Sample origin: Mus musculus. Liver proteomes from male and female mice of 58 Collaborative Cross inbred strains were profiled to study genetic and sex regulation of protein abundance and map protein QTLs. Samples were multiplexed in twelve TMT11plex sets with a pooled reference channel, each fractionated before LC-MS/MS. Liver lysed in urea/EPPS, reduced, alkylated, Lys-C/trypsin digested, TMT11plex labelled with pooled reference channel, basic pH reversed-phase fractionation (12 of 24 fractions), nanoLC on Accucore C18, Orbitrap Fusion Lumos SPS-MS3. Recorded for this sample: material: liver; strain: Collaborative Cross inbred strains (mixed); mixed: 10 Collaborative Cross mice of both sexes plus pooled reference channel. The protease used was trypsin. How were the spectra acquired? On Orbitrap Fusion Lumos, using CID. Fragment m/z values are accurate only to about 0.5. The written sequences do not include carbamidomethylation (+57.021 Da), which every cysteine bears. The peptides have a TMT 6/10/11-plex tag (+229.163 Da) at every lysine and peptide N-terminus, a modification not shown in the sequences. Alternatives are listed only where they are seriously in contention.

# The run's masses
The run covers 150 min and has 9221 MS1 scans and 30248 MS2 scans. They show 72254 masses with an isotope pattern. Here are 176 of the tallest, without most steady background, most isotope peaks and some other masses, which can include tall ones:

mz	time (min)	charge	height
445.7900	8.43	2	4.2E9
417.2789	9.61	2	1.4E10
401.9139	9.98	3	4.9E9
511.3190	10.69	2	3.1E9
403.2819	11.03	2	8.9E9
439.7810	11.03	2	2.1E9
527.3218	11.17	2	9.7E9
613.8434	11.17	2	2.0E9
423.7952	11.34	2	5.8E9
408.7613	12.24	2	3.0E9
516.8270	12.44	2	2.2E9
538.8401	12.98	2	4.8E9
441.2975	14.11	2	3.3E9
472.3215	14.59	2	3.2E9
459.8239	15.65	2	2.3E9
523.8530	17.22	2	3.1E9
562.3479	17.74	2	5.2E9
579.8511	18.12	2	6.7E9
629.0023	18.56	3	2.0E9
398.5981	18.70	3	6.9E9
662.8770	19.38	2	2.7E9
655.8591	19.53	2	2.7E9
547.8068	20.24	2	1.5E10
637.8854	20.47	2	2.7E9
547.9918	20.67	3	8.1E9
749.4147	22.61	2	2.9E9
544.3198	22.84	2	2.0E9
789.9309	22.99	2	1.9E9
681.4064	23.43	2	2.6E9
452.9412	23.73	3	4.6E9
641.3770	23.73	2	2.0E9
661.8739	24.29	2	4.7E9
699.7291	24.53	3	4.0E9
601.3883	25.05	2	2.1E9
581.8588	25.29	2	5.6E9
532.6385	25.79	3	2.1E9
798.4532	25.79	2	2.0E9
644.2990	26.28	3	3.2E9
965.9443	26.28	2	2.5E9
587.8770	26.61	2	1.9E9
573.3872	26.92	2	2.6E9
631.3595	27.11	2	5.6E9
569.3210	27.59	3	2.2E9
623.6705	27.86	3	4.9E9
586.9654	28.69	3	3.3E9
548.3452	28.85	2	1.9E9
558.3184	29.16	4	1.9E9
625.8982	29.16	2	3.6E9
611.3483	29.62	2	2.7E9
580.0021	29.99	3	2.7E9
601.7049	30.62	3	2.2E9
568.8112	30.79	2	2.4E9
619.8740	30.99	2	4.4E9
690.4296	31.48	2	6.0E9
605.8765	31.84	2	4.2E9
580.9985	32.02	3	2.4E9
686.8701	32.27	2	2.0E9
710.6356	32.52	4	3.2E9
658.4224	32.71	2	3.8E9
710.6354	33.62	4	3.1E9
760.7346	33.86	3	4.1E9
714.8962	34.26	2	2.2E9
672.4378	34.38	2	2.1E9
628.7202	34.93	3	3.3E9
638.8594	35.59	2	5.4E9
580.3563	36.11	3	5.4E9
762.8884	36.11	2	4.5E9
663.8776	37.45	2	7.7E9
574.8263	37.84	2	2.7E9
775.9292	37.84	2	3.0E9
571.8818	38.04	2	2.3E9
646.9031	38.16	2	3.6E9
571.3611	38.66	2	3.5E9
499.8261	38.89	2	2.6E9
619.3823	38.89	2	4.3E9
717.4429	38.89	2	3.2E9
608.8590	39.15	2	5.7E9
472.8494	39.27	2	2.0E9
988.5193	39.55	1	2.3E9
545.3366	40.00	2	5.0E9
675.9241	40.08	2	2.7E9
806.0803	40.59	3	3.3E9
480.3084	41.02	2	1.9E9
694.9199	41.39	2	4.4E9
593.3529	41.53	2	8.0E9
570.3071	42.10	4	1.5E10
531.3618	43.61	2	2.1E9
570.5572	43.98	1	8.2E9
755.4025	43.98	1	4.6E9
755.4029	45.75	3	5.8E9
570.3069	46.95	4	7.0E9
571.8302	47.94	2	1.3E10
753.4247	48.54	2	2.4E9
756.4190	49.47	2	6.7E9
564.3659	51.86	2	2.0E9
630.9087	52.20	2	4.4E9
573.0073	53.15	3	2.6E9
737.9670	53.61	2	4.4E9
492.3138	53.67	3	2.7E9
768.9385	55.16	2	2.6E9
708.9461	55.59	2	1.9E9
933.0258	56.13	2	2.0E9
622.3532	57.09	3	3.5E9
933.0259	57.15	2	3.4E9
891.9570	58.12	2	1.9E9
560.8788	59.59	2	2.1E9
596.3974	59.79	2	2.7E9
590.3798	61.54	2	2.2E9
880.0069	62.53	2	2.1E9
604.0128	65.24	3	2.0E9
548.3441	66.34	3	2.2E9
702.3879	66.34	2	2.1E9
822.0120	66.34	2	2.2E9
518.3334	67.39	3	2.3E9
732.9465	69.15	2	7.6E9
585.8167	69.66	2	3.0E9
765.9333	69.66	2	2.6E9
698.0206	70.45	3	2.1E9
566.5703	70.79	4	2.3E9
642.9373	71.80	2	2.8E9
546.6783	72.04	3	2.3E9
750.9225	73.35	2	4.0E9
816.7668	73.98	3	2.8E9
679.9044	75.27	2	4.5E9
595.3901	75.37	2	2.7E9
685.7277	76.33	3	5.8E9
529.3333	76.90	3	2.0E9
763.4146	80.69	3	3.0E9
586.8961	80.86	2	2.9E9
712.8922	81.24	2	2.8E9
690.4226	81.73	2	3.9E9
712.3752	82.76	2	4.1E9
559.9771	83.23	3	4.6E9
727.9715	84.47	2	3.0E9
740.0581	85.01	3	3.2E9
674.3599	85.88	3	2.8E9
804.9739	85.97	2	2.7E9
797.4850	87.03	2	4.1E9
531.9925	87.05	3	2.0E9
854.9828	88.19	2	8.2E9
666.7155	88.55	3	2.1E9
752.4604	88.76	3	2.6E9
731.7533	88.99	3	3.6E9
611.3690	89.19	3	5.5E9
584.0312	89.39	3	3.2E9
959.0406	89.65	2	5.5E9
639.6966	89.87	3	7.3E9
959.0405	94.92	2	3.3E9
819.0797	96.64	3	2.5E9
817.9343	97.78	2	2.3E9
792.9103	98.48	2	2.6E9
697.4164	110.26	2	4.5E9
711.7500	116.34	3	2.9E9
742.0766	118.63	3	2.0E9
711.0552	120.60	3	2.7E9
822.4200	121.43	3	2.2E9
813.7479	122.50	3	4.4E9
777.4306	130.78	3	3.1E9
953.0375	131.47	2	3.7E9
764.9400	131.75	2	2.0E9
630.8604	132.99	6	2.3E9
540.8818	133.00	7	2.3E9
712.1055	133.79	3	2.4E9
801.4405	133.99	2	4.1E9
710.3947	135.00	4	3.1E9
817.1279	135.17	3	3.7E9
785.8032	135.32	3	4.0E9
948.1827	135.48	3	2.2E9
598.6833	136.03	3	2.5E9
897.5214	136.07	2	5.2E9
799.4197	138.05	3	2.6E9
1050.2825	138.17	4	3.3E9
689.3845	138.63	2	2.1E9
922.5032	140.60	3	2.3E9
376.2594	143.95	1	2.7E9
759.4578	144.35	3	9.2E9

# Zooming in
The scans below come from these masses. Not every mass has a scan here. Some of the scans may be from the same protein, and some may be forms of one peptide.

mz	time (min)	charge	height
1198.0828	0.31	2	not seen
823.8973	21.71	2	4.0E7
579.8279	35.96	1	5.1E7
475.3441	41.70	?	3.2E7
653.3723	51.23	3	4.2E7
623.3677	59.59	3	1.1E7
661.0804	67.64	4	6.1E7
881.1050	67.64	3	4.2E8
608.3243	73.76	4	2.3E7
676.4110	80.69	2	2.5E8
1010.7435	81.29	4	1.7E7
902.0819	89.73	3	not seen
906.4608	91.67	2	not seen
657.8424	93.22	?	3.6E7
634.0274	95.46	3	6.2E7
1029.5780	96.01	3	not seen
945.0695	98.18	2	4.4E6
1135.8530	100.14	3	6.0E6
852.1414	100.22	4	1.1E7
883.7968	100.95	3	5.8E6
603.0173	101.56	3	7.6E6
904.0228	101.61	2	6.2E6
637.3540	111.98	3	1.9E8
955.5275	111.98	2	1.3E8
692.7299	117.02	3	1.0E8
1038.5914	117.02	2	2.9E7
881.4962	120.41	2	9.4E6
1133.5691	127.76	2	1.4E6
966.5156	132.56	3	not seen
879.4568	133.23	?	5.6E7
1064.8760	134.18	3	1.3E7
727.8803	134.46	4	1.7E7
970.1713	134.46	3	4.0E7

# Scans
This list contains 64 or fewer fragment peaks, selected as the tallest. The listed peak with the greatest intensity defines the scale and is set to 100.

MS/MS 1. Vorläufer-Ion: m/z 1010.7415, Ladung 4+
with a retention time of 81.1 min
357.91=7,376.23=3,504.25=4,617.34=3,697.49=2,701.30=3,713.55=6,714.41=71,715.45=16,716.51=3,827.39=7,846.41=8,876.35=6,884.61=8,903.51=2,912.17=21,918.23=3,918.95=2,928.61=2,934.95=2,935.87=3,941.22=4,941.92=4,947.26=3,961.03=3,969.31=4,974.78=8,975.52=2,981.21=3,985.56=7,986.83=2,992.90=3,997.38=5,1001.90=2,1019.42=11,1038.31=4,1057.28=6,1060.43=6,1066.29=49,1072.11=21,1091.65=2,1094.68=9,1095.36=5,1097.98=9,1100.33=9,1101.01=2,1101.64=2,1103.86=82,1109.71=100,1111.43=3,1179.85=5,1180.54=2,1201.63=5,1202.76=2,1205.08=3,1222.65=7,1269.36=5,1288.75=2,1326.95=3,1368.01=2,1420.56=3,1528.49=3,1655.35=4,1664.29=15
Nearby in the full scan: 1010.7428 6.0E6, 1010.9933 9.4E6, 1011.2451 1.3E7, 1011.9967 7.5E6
Best candidate: LENDLFGPHDCSHAPPDNYQNTSTDGTLPLQK
ID confidence: high
Protein: Exosome complex component 10 (Exosc10, P56960)
Assigned peaks:
376.23 y1+
504.25 y2+
617.34 y3+
701.30 b4+
714.41 y4+
715.45 y4+ isotope
827.39 y5+
876.35 b13++
912.17 b14++ or b22-H2O+++
928.61 y6+
985.56 y7+
1019.42 b25+++
1066.29 b17++
1072.11 b27+++
1100.33 y8+ or y18-H2O++
1109.71 y18++
1201.63 y9+
1202.76 y9+ isotope
1288.75 y10+

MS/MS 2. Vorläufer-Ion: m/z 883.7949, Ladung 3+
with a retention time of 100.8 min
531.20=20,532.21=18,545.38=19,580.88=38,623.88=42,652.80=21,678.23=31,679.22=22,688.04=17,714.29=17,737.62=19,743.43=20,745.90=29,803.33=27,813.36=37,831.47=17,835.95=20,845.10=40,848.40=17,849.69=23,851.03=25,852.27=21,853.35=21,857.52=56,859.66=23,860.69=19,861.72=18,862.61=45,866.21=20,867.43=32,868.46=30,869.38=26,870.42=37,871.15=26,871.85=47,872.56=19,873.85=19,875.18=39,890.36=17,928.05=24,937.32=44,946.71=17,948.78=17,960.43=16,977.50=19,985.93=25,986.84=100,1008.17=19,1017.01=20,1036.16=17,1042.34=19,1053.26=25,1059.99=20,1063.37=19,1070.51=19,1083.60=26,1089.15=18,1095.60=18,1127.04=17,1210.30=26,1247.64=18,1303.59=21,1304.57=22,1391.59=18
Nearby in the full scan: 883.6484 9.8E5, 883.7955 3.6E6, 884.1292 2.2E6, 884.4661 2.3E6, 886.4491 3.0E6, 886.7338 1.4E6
Best candidate: QADVAVFEAVSGPPPADLCHALR
ID confidence: very low
Protein: Elongation factor 1-beta (Eef1b, O70251), if the peptide is right
Assigned peaks:
623.88 y11++
652.80 y12++
714.29 b5+
813.36 b6+
960.43 b7+
1303.59 y12+

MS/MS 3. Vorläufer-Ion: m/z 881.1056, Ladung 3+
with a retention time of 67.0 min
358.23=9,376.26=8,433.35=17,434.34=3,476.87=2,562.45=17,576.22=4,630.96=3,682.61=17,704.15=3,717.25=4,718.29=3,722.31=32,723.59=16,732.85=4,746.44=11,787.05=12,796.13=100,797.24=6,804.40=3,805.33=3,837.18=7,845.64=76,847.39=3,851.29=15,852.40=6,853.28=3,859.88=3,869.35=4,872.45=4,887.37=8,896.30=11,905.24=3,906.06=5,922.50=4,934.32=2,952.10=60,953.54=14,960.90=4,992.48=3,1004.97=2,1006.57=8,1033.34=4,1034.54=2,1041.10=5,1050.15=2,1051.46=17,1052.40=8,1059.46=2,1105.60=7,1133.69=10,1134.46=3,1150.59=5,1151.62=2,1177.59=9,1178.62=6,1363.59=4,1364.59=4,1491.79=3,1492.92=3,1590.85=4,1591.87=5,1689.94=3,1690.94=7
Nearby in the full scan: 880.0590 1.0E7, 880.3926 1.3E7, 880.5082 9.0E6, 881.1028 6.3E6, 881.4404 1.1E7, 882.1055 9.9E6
Best candidate: QPDFSTSGQWQVVTECEGK
ID confidence: high
Protein: Flavin-containing monooxygenase 5 (Fmo5, P97872)
Assigned peaks:
358.23 b1+
376.26 y1+
433.35 y2+
434.34 y2+ isotope
476.87 y6++
562.45 y3+
682.61 b10++
717.25 b4+
718.29 b4+ isotope
722.31 y4+
732.85 y10++
746.44 b11++
787.05 b12-H2O++
796.13 b12++
804.40 b5+
845.64 b13++
851.29 y5+
852.40 y5+ isotope
896.30 b14++
992.48 b7+
1051.46 y7+
1052.40 y7+ isotope
1133.69 b18++ or y18-H2O++
1150.59 y8+
1151.62 y8+ isotope
1177.59 b9+
1178.62 b9+ isotope
1363.59 b10+
1364.59 b10+ isotope
1491.79 b11+
1492.92 b11+ isotope
1590.85 b12+
1689.94 b13+

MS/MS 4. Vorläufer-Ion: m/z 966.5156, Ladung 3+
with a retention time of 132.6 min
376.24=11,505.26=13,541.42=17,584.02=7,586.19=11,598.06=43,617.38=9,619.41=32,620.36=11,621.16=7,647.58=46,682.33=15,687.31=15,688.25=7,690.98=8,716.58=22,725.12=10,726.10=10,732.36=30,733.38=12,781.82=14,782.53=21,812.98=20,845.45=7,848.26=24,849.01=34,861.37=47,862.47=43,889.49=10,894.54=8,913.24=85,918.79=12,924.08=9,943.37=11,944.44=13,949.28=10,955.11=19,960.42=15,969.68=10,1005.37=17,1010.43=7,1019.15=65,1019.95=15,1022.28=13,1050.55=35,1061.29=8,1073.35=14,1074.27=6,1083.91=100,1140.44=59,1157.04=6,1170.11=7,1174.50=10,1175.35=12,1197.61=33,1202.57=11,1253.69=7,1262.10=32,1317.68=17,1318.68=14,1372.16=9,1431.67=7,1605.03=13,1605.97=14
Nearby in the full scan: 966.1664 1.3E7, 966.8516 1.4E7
Best candidate: AVGETPCHLVSSLDELVELNEK
ID confidence: high
Protein: Exosome complex component 10 (Exosc10, P56960)
Assigned peaks:
376.24 y1+
505.26 y2+
541.42 b8++
586.19 b4+
598.06 b9++
619.41 y3+
620.36 y3+ isotope
647.58 b10++
687.31 b5+
688.25 b5+ isotope
690.98 b11++
732.36 y4+
733.38 y4+ isotope
781.82 b13-H2O++
848.26 b14++
861.37 y5+
913.24 b15++
943.37 y6-NH3+
944.44 b7+
960.42 y6+ or b16-H2O++
969.68 b16++
1019.15 b17++
1083.91 b18++
1140.44 b19++
1157.04 y18++
1197.61 b20++
1202.57 y8+
1262.10 b21++
1317.68 y9+
1318.68 y9+ isotope

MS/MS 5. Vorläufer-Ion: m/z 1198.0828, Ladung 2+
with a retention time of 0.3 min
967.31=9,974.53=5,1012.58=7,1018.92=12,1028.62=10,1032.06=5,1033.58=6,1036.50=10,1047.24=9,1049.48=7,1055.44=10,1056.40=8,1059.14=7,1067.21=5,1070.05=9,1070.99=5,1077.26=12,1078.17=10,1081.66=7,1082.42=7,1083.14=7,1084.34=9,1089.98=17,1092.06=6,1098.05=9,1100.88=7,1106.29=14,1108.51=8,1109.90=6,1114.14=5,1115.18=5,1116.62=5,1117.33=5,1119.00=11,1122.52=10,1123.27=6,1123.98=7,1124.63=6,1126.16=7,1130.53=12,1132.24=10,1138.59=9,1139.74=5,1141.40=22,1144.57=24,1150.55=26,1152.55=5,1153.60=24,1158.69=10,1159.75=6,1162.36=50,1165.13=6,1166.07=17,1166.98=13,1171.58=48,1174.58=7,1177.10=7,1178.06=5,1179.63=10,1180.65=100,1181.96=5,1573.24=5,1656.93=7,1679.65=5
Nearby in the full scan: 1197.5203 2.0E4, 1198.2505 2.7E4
Best candidate: no reliable match

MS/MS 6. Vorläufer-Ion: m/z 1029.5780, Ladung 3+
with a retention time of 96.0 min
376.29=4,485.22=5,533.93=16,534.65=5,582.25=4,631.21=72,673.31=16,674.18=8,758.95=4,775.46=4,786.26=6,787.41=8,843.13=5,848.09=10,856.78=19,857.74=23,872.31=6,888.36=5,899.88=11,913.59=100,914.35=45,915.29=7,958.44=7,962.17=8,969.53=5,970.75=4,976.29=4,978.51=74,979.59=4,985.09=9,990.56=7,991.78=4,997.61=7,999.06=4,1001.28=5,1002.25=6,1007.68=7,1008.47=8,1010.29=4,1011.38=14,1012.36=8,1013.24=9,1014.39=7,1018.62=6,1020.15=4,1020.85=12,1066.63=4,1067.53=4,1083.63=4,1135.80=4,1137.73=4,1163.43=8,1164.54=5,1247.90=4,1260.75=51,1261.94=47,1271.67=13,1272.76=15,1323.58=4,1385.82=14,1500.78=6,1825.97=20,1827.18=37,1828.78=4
Best candidate: no reliable match

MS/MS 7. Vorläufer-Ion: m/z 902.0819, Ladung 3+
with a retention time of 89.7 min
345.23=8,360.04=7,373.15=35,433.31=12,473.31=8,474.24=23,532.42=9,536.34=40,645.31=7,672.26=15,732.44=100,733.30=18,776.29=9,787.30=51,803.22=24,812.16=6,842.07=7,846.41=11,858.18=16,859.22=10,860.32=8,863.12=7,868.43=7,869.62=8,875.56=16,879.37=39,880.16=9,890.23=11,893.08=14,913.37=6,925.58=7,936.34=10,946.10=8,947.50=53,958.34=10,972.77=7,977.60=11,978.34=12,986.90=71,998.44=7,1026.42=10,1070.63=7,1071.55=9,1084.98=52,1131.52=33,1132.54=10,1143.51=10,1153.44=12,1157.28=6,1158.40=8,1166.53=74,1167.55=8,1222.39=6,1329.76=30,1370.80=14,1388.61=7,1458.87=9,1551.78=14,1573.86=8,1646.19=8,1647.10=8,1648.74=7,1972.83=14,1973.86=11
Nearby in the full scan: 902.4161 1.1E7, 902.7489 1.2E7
Best candidate: GWAQMGSPSPCYGCGFPVYPTR
ID confidence: high
Protein: Shiftless antiviral inhibitor of ribosomal frameshifting protein homolog (Shfl, Q8CAK3)
Assigned peaks:
373.15 y3+
473.31 b2+
474.24 b7++
536.34 y4+
672.26 b4+
732.44 y6+
733.30 y6+ isotope
776.29 b12++
787.30 y13++
803.22 b5+
879.37 y7+ or y15++
913.37 b15++
936.34 y8+
947.50 b7+
978.34 b16-H2O++ or b16-NH3++
986.90 b16++
1026.42 b8-H2O+ or b17-H2O++
1084.98 b18++
1131.52 b9+
1132.54 b9+ isotope
1153.44 y10+
1166.53 b19++
1388.61 b11+
1551.78 b12+
1573.86 y13+
1972.83 b16+
1973.86 b16+ isotope

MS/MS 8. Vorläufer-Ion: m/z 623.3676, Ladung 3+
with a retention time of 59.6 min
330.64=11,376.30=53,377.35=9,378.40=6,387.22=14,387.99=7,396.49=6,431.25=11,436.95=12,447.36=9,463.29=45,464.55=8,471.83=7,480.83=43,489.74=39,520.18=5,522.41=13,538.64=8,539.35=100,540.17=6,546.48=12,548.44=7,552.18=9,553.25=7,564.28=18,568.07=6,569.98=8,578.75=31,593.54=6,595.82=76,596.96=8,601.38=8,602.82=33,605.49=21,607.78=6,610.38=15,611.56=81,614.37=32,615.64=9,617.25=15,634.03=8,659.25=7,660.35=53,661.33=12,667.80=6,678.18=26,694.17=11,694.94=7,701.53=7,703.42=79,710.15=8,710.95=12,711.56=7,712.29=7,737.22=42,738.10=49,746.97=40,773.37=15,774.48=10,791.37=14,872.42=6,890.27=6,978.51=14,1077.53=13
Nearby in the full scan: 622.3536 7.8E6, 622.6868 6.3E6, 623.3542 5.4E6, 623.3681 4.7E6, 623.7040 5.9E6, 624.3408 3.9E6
Best candidate: ASIYQSVVINTSK
ID confidence: high
Protein: Flavin-containing monooxygenase 5 (Fmo5, P97872)
Assigned peaks:
376.30 y1+
377.35 y1+ isotope
431.25 b6-H2O++
436.95 y6-H2O++
463.29 y2+
480.83 b7-H2O++
489.74 b7++
538.64 y8++
564.28 y3+
595.82 b9++
602.82 y9++
660.35 y4-H2O+
703.42 b11++
738.10 b12-H2O++
746.97 b12++
773.37 y5-H2O+
791.37 y5+
978.51 b7+
1077.53 b8+

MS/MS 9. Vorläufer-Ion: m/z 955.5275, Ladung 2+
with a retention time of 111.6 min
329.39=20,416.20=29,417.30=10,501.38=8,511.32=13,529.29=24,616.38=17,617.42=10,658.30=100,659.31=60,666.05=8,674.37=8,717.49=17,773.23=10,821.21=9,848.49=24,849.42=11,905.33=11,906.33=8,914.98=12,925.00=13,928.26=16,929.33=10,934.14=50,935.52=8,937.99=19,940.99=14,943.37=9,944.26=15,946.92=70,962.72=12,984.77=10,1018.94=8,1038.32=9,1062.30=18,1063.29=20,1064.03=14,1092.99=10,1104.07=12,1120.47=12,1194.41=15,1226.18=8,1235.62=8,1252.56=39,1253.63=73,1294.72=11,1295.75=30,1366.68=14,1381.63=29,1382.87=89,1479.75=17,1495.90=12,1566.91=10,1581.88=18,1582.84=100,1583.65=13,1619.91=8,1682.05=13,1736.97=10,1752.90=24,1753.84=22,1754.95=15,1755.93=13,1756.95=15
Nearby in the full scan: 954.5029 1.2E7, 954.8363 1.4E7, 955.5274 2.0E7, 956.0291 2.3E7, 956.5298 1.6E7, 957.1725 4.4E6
Best candidate: VSISTMTSTDLLSAVR
ID confidence: high
Protein: UDP-glucuronosyltransferase 2A3 (Ugt2a3, Q8BWQ1)
Assigned peaks:
329.39 b1+
416.20 b2+
417.30 b2+ isotope
501.38 a3+
511.32 b3-H2O+
529.29 b3+
616.38 b4+
658.30 y6+
717.49 b5+
773.23 y7+
848.49 b6+
849.42 b6+ isotope
943.37 y9-H2O+
946.92 precursor-H2O++
1062.30 y10+
1235.62 b10-NH3+
1252.56 b10+
1294.72 y12+
1381.63 y13+
1581.88 y15+

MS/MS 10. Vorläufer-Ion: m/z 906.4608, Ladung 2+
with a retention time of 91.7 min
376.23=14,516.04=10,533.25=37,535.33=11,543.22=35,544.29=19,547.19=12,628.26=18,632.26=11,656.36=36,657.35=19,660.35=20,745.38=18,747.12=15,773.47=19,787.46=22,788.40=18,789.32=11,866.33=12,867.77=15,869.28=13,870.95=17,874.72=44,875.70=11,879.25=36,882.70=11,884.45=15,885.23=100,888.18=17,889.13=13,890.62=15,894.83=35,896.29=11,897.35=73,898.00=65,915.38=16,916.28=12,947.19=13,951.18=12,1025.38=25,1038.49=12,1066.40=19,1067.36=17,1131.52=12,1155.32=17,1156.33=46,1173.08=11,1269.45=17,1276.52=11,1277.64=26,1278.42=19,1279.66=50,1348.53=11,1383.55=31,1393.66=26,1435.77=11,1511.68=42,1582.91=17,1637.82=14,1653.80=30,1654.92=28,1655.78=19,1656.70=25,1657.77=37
Best candidate: AQNIMQ(+0.98)SFENPFR
ID confidence: low
Also possible: AQNIMQSFEN(+0.98)PFR [very low]
Protein: Exosome complex component 10 (Exosc10, P56960), if the peptide is right
Assigned peaks, assuming the first:
533.25 y4+
543.22 b3+
628.26 a4+
656.36 b4+
657.35 b4+ isotope
787.46 b5+
896.29 y7+
897.35 precursor-H2O++
1025.38 y8+
1156.33 y9+
1269.45 y10+
1279.66 b9+
1383.55 y11+
1393.66 b10+
1511.68 y12+
1637.82 b12+

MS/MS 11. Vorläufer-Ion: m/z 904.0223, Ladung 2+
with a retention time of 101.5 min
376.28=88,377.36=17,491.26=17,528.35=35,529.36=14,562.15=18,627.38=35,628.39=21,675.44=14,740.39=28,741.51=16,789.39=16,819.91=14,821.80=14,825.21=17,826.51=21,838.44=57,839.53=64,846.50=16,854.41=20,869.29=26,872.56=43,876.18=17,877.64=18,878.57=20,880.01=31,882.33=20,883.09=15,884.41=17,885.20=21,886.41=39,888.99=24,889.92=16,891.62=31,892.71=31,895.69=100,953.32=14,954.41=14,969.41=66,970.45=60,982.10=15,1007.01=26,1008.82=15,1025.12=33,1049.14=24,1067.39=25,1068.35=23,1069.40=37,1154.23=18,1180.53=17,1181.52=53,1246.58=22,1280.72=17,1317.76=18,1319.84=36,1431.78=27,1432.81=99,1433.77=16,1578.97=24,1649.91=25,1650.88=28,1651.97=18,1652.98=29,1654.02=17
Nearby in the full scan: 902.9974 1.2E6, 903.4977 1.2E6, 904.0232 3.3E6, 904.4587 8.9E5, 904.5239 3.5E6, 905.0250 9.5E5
Best candidate: GLQVLNDYLADK
ID confidence: high
Protein: Elongation factor 1-beta (Eef1b, O70251)
Assigned peaks:
376.28 y1+
377.36 y1+ isotope
491.26 y2+
528.35 b3+
529.36 b3+ isotope
627.38 b4+
675.44 y4+
740.39 b5+
741.51 b5+ isotope
826.51 a6+
838.44 y5+
854.41 b6+
969.41 b7+
1180.53 y8+
1431.78 b11+

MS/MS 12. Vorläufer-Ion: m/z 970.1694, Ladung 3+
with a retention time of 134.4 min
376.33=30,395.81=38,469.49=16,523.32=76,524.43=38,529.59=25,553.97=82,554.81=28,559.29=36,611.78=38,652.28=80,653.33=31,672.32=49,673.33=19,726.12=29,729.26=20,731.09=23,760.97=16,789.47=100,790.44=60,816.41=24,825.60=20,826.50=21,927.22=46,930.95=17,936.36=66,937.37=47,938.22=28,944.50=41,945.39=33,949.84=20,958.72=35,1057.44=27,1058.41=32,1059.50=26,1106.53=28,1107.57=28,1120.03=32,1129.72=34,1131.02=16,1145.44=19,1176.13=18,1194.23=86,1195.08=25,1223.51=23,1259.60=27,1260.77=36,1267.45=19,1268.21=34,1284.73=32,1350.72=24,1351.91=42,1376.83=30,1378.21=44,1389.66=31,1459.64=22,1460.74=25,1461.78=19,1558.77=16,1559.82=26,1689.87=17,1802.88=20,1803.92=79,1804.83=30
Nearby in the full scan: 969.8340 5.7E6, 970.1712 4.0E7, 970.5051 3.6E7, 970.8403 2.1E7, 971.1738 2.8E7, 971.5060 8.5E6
Best candidate: ISELGSQLSDEAVEDGLFHEFK
ID confidence: high
Protein: RNA-binding protein 15 (Rbm15, Q0VBL3)
Assigned peaks:
376.33 y1+
523.32 y2+
553.97 y7++
559.29 b3+
652.28 y3+
653.33 y3+ isotope
672.32 b4+
673.33 b4+ isotope
729.26 b5+
760.97 y11++
789.47 y4+
790.44 y4+ isotope
816.41 b6+
825.60 y12++
930.95 b16++
936.36 y5+
937.37 y5+ isotope
944.50 b7+
1057.44 b8+
1106.53 y7+
1120.03 b19-H2O++
1259.60 b10+
1267.45 b21++
1350.72 y9+
1459.64 b12+
1460.74 b12+ isotope
1558.77 b13+
1802.88 b15+

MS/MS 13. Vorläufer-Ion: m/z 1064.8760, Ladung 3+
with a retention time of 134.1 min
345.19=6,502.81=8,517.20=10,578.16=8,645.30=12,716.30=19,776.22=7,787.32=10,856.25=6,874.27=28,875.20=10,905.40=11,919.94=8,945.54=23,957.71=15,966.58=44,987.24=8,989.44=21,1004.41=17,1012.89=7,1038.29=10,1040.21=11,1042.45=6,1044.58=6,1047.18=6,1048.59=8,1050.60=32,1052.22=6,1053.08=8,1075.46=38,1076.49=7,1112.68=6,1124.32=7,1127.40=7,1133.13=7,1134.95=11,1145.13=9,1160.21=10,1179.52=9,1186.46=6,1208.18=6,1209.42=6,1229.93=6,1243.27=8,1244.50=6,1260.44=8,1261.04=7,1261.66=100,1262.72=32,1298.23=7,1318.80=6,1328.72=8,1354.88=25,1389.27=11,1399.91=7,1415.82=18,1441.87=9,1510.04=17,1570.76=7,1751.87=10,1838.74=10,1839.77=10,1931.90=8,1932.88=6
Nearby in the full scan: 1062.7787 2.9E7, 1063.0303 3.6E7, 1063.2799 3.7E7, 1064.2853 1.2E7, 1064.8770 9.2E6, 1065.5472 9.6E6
Best candidate: AGFEAAEVAWPYTESPQALASAAQTAGLR
ID confidence: high
Protein: Hydroxypyruvate isomerase (putative) (Hyi, Z4YKI7)
Assigned peaks:
345.19 y3+
502.81 b8++
517.20 y5+
645.30 y6+
716.30 y7+
776.22 b6+
787.32 y8+
856.25 y9-H2O+
874.27 y9+
875.20 y9+ isotope
905.40 b7+
919.94 b15++
945.54 y10+
957.71 y19-H2O++
966.58 y19++
1004.41 b8+
1050.60 y20-H2O++
1075.46 b9+
1076.49 b9+ isotope
1112.68 y12-NH3+
1160.21 b20++
1261.66 b10+
1262.72 b10+ isotope
1354.88 y14+
1389.27 b25++
1415.82 b26-H2O++
1441.87 y15+
1510.04 b28++
1570.76 y16+
1751.87 b14+
1838.74 b15+
1839.77 b15+ isotope
1931.90 y19+
1932.88 y19+ isotope

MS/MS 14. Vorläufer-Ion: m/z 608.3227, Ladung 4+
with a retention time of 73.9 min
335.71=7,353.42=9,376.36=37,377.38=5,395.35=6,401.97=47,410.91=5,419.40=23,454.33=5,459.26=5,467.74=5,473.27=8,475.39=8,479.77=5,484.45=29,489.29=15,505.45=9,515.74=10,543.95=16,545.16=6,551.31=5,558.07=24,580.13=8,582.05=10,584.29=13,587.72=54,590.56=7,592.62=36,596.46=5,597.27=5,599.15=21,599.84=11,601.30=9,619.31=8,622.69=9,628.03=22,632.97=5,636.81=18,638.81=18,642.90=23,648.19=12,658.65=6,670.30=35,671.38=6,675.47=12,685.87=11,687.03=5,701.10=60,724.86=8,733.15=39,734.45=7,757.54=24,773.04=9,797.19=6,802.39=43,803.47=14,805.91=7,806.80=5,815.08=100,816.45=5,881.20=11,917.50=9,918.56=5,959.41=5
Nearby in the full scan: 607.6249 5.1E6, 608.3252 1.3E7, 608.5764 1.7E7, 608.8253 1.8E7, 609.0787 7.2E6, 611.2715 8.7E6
Best candidate: SHSEPAEFSAQLDPS(-18.01)FIK
ID confidence: medium
Protein: 3-mercaptopyruvate sulfurtransferase (Mpst, Q99J99), if the peptide is right
Assigned peaks:
335.71 b4++
353.42 y4++
376.36 y1+
377.38 y1+ isotope
401.97 y5++
454.33 b2+
459.26 y6++
484.45 b7++
489.29 y2+
515.74 y7++
558.07 b8++
601.30 b9++
619.31 y3-NH3+
628.03 b10-H2O++
636.81 b10++
670.30 b4+
671.38 b4+ isotope
701.10 b11++
757.54 b12++
797.19 y12++
802.39 y5+
803.47 y5+ isotope
815.08 b13++
881.20 y14++
917.50 y6+
918.56 y6+ isotope

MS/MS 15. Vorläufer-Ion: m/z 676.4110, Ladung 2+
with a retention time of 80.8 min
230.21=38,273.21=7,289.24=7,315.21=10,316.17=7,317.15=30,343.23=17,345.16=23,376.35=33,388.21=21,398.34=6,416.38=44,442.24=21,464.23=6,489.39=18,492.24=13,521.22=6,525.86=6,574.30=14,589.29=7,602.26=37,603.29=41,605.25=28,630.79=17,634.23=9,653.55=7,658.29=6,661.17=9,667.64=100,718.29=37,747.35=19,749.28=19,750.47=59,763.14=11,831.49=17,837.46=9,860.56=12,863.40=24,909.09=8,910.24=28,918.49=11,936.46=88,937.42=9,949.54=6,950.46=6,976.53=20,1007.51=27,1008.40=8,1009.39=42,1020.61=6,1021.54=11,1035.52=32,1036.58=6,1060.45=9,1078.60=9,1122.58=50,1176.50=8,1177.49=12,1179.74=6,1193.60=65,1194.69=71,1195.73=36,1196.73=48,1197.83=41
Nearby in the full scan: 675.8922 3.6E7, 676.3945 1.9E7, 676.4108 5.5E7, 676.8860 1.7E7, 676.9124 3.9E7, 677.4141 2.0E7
Best candidate: SVWFNLK
ID confidence: high
Protein: Small ribosomal subunit protein uS5m (Mrps5, Q99N87)
Assigned peaks:
289.24 a1+
317.15 b1+
376.35 y1+
388.21 a2+
398.34 b2-H2O+
416.38 b2+
489.39 y2+
574.30 a3+
602.26 b3+
603.29 y3+
667.64 precursor-H2O++
749.28 b4+
750.47 y4+
863.40 b5+
918.49 y5-H2O+
936.46 y5+
937.42 y5+ isotope
976.53 b6+
1035.52 y6+
1036.58 y6+ isotope

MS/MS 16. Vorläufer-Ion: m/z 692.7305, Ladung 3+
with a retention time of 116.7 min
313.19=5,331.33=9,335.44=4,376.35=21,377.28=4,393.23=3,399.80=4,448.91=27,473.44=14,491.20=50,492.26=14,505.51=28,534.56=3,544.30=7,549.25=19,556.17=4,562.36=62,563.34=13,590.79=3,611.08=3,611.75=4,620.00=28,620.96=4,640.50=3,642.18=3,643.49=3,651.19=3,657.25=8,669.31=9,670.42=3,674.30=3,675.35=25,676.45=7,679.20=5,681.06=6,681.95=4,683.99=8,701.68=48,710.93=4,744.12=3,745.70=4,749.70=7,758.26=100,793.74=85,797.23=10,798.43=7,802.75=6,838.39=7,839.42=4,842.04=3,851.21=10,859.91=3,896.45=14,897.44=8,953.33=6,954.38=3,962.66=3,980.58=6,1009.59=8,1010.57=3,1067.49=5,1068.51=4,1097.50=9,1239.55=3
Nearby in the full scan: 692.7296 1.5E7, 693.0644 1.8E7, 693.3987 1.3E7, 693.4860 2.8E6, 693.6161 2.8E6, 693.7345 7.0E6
Compared with scan 11, this peptide measures about 269.14 Da heavier. Recurring here: scan 11's y1+, y2+, y4+ and y5+. Moved by the same mass: scan 11's b4+ to 896.45 (b7+ here), b5+ to 1009.59 (b8+ here).
Best candidate: TPAGLQVLNDYLADK
ID confidence: high
Protein: Elongation factor 1-beta (Eef1b, O70251)
Assigned peaks:
376.35 y1+
377.28 y1+ isotope
448.91 b7++
491.20 y2+
492.26 y2+ isotope
505.51 b8++
544.30 y3-H2O+
562.36 y3+ or b9++
590.79 y8++
620.00 b10++
640.50 y9++
657.25 y4-H2O+
669.31 b5+
670.42 b5+ isotope
675.35 y4+
676.45 y4+ isotope
701.68 b11++
758.26 b12++
793.74 b13++
838.39 y5+
839.42 y5+ isotope
851.21 b14++
896.45 b7+
897.44 b7+ isotope
1009.59 b8+
1010.57 b8+ isotope
1067.49 y7+
1068.51 y7+ isotope

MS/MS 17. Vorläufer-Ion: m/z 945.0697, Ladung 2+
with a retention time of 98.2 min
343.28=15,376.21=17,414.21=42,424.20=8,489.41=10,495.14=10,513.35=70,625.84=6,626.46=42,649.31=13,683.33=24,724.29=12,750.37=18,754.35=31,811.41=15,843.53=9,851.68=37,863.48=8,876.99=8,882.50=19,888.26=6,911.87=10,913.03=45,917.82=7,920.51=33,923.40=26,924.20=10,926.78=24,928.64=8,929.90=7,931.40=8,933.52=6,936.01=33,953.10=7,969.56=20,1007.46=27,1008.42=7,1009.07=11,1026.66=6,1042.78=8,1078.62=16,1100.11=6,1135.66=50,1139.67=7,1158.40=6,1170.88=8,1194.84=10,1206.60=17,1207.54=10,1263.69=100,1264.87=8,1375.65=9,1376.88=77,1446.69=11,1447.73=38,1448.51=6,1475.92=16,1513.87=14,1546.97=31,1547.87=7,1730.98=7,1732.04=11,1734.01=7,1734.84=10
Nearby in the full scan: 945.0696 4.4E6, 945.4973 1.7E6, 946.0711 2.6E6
Best candidate: IAVIGAGASGLTCIK
ID confidence: high
Protein: Flavin-containing monooxygenase 5 (Fmo5, P97872)
Assigned peaks:
343.28 b1+
376.21 y1+
414.21 b2+
489.41 y2+
513.35 b3+
626.46 b4+
649.31 y3+
683.33 b5+
750.37 y4+
754.35 b6+
811.41 b7+
863.48 y5+
882.50 b8+
920.51 y6+
936.01 precursor-H2O++
969.56 b9+
1007.46 y7+
1008.42 y7+ isotope
1026.66 b10+
1078.62 y8+
1135.66 y9+
1139.67 b11+
1206.60 y10+
1207.54 y10+ isotope
1263.69 y11+
1264.87 y11+ isotope
1376.88 y12+
1475.92 y13+
1513.87 b14+
1546.97 y14+
1547.87 y14+ isotope

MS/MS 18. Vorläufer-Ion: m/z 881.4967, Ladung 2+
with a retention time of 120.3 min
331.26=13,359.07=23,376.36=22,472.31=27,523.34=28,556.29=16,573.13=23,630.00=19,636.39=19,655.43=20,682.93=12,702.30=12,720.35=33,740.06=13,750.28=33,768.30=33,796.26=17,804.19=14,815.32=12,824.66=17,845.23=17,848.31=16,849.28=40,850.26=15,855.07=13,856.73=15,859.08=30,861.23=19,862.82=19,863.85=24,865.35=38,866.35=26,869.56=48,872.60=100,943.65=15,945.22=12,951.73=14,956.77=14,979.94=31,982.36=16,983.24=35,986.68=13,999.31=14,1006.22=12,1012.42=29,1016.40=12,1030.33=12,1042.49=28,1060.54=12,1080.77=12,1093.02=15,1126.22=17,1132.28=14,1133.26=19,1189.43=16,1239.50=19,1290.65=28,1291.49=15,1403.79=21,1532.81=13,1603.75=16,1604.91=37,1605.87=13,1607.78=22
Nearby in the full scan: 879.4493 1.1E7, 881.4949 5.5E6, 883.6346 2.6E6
Best candidate: ELTFYENLFK
ID confidence: high
Protein: ATPase family gene 2 protein homolog B (Afg2b, A0A7N9VSG0)
Assigned peaks:
331.26 a1+
359.07 b1+
376.36 y1+
472.31 b2+
523.34 y2+
573.13 b3+
636.39 y3+
702.30 b4-H2O+ or y9++
720.35 b4+
750.28 y4+
865.35 b5-H2O+
866.35 b5-H2O+ isotope
872.60 precursor-H2O++
1012.42 b6+
1042.49 y6+
1189.43 y7+
1239.50 b8+
1290.65 y8+
1291.49 y8+ isotope
1403.79 y9+

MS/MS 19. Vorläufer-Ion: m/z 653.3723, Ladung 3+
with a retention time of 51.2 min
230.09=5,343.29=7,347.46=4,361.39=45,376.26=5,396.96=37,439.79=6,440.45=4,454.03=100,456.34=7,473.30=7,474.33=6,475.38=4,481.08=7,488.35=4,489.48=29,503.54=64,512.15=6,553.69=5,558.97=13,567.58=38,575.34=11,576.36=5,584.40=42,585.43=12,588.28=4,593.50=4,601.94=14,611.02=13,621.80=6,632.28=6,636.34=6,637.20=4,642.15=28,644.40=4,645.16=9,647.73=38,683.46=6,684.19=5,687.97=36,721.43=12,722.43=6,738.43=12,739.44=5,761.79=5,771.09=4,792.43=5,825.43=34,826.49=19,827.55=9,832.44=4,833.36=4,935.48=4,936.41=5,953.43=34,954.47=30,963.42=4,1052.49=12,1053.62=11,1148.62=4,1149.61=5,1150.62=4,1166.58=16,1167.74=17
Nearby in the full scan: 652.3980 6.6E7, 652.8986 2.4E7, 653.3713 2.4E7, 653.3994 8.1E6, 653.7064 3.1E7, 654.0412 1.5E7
Best candidate: LIQHANVQSYSSLIR
ID confidence: high
Protein: Syntaxin-binding protein 2 (Stxbp2, Q64324)
Assigned peaks:
343.29 b1+
361.39 b4++
396.96 b5++
454.03 b6++
456.34 b2+
488.35 y4+
503.54 b7++
567.58 b8++
575.34 y5+
576.36 y5+ isotope
584.40 b3+
585.43 b3+ isotope
601.94 b9-H2O++
611.02 b9++
647.73 precursor-H2O+++
687.97 y12++
721.43 b4+
722.43 b4+ isotope
738.43 y6+
739.44 y6+ isotope
792.43 b5+
825.43 y7+
826.49 y7+ isotope
935.48 y8-H2O+
953.43 y8+
1052.49 y9+
1148.62 y10-H2O+
1149.61 y10-NH3+
1150.62 y10-NH3+ isotope
1166.58 y10+

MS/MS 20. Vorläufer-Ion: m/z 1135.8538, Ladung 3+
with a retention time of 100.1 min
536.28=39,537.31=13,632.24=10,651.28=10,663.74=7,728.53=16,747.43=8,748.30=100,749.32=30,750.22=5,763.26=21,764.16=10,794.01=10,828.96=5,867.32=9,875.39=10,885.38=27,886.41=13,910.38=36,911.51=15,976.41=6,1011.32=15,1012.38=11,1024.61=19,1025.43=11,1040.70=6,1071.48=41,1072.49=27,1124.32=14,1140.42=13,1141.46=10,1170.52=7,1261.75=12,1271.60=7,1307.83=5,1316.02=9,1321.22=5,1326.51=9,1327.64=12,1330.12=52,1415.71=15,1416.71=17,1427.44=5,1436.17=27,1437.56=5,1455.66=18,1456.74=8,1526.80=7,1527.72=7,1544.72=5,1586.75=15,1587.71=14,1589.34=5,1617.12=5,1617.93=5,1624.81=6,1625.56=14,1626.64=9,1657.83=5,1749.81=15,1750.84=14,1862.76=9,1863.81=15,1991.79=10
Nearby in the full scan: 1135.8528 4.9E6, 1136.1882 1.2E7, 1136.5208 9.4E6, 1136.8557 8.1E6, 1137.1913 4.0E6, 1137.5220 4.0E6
Best candidate: CNQMFTEGEEMYLQGSTVWHPDCK
ID confidence: high
Protein: Actin-binding LIM protein 1 (Ablim1, Q8K4G5)
Assigned peaks:
536.28 y2+
537.31 y2+ isotope
632.24 b3+
651.28 y3+
663.74 b9++
728.53 b10++
748.30 y4+
749.32 y4+ isotope
763.26 b4+
764.16 b4+ isotope
794.01 b11++
828.96 y12++
867.32 y5-H2O+
875.39 b12++
885.38 y5+
886.41 y5+ isotope
910.38 b5+ or y13++
976.41 y14++
1011.32 b6+
1012.38 b6+ isotope
1024.61 b15++
1040.70 y15++
1071.48 y6+
1072.49 y6+ isotope
1140.42 b7+
1141.46 b7+ isotope
1170.52 y7+
1271.60 y8+
1326.51 b9+
1415.71 y10+
1437.56 b10-H2O+
1455.66 b10+
1456.74 b10+ isotope
1526.80 y11-NH3+
1527.72 y11-NH3+ isotope
1586.75 b11+
1587.71 b11+ isotope
1749.81 b12+
1750.84 b12+ isotope
1862.76 b13+

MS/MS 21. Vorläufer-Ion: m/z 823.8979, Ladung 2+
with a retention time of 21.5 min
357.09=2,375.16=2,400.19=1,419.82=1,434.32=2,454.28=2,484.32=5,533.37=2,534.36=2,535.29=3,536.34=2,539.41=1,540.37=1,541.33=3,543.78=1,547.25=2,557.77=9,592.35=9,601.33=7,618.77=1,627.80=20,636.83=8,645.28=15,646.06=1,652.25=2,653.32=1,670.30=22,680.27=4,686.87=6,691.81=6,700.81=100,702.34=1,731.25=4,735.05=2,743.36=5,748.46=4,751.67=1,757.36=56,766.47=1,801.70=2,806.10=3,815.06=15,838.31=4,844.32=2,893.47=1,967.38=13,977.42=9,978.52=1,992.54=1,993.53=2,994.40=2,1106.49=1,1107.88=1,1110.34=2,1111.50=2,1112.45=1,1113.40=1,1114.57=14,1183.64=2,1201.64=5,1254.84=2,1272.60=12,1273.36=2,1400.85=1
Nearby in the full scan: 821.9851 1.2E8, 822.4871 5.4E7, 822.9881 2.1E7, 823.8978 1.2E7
Best candidate: SHSEPAEFSAQLD
ID confidence: high
Protein: 3-mercaptopyruvate sulfurtransferase (Mpst, Q99J99)
Assigned peaks:
357.09 y3-H2O+
375.16 y3+
484.32 b7++
541.33 b3+
557.77 b8++
592.35 b9-H2O++
601.33 b9++
627.80 b10-H2O++
636.83 b10++
670.30 b4+
680.27 y6+
700.81 b11++
757.36 b12++
815.06 precursor-H2O++
838.31 b6+
967.38 b7+
977.42 y9+
978.52 y9+ isotope
1114.57 b8+
1183.64 b9-H2O+
1201.64 b9+
1272.60 b10+

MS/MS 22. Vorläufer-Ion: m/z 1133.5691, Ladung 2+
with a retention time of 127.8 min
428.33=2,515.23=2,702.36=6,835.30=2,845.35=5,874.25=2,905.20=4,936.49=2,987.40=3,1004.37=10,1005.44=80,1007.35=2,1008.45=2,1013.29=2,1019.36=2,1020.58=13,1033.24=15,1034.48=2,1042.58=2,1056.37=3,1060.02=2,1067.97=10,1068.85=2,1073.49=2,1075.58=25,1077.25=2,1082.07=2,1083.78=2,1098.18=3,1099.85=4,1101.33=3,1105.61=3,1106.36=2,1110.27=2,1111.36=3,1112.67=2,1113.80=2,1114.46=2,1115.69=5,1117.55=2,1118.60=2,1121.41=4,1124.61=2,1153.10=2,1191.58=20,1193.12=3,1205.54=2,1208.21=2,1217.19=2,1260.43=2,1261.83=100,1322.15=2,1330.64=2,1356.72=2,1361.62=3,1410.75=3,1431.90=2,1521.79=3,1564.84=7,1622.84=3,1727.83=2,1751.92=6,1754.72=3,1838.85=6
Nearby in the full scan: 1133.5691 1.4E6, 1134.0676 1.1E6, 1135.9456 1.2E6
Compared with scan 13, this peptide measures about 926.48 Da lighter. Shared peaks include scan 13's b8+, b9+, b10+, b14+ and b15+. Moved by the same mass: scan 13's y14+ to 428.33 (y4+ here), y15+ to 515.23 (y5+ here), y19+ to 1005.44 (y9+ here).
Best candidate: AGFEAAEVAWPYTESPQAL
ID confidence: fairly high
Protein: Hydroxypyruvate isomerase (putative) (Hyi, Z4YKI7)
Assigned peaks:
428.33 y4+
515.23 y5+
1004.37 b8+
1005.44 y9+
1075.58 b9+
1191.58 y10+
1261.83 b10+
1361.62 y12+
1521.79 b12+
1622.84 b13+
1751.92 b14+
1838.85 b15+

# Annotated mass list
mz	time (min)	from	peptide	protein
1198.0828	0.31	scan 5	unknown	-
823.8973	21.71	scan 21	SHSEPAEFSAQLD	Mpst
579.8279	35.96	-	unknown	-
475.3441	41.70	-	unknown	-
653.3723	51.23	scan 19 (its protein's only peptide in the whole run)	LIQHANVQSYSSLIR	Stxbp2 (rests on one peptide)
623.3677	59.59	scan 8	ASIYQSVVINTSK	Fmo5
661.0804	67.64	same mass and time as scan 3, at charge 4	QPDFSTSGQWQVVTECEGK	Fmo5
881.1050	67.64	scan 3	QPDFSTSGQWQVVTECEGK	Fmo5
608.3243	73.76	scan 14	SHSEPAEFSAQLDPS(-18.01)FIK (uncertain)	Mpst, if the peptide is right
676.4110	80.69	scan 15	SVWFNLK	Mrps5
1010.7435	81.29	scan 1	LENDLFGPHDCSHAPPDNYQNTSTDGTLPLQK	Exosc10
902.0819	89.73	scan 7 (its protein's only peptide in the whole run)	GWAQMGSPSPCYGCGFPVYPTR	Shfl (rests on one peptide)
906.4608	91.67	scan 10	AQNIMQ(+0.98)SFENPFR (only a guess)	Exosc10, if the peptide is right
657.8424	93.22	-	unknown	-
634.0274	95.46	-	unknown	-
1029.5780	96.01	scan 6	unknown	-
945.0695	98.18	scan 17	IAVIGAGASGLTCIK	Fmo5
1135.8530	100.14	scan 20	CNQMFTEGEEMYLQGSTVWHPDCK	Ablim1
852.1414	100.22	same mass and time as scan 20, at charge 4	CNQMFTEGEEMYLQGSTVWHPDCK	Ablim1
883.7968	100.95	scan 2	QADVAVFEAVSGPPPADLCHALR (only a guess)	Eef1b, if the peptide is right
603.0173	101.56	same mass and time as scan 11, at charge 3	GLQVLNDYLADK	Eef1b
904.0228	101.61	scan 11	GLQVLNDYLADK	Eef1b
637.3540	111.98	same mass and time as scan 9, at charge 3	VSISTMTSTDLLSAVR	Ugt2a3
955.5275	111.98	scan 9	VSISTMTSTDLLSAVR	Ugt2a3
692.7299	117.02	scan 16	TPAGLQVLNDYLADK	Eef1b
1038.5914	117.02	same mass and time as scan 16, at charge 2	TPAGLQVLNDYLADK	Eef1b
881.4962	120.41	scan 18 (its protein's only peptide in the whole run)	ELTFYENLFK	Afg2b (rests on one peptide)
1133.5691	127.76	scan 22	AGFEAAEVAWPYTESPQAL	Hyi
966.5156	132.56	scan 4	AVGETPCHLVSSLDELVELNEK	Exosc10
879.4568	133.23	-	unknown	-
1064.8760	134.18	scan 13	AGFEAAEVAWPYTESPQALASAAQTAGLR	Hyi
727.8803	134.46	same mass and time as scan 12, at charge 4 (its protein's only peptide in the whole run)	ISELGSQLSDEAVEDGLFHEFK	Rbm15 (rests on one peptide)
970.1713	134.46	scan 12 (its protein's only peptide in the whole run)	ISELGSQLSDEAVEDGLFHEFK	Rbm15 (rests on one peptide)

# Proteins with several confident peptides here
- Scans 1 and 4: 2 peptides of Exosome complex component 10 (Exosc10, P56960). These scans cover residues 282-303 and 602-633 of its 887 residues. Scan 10 may belong here too.
- Scans 3, 8 and 17: 3 peptides of Flavin-containing monooxygenase 5 (Fmo5, P97872). These scans cover residues 6-20, 53-65 and 117-135 of its 533 residues.
- Scans 11 and 16: 2 peptides of Elongation factor 1-beta (Eef1b, O70251). These scans cover residues 8-22 of its 225 residues. Scan 2 may belong here too.
- Scans 13 and 22: 2 peptides of Hydroxypyruvate isomerase (putative) (Hyi, Z4YKI7). These scans cover residues 30-58 of its 69 residues.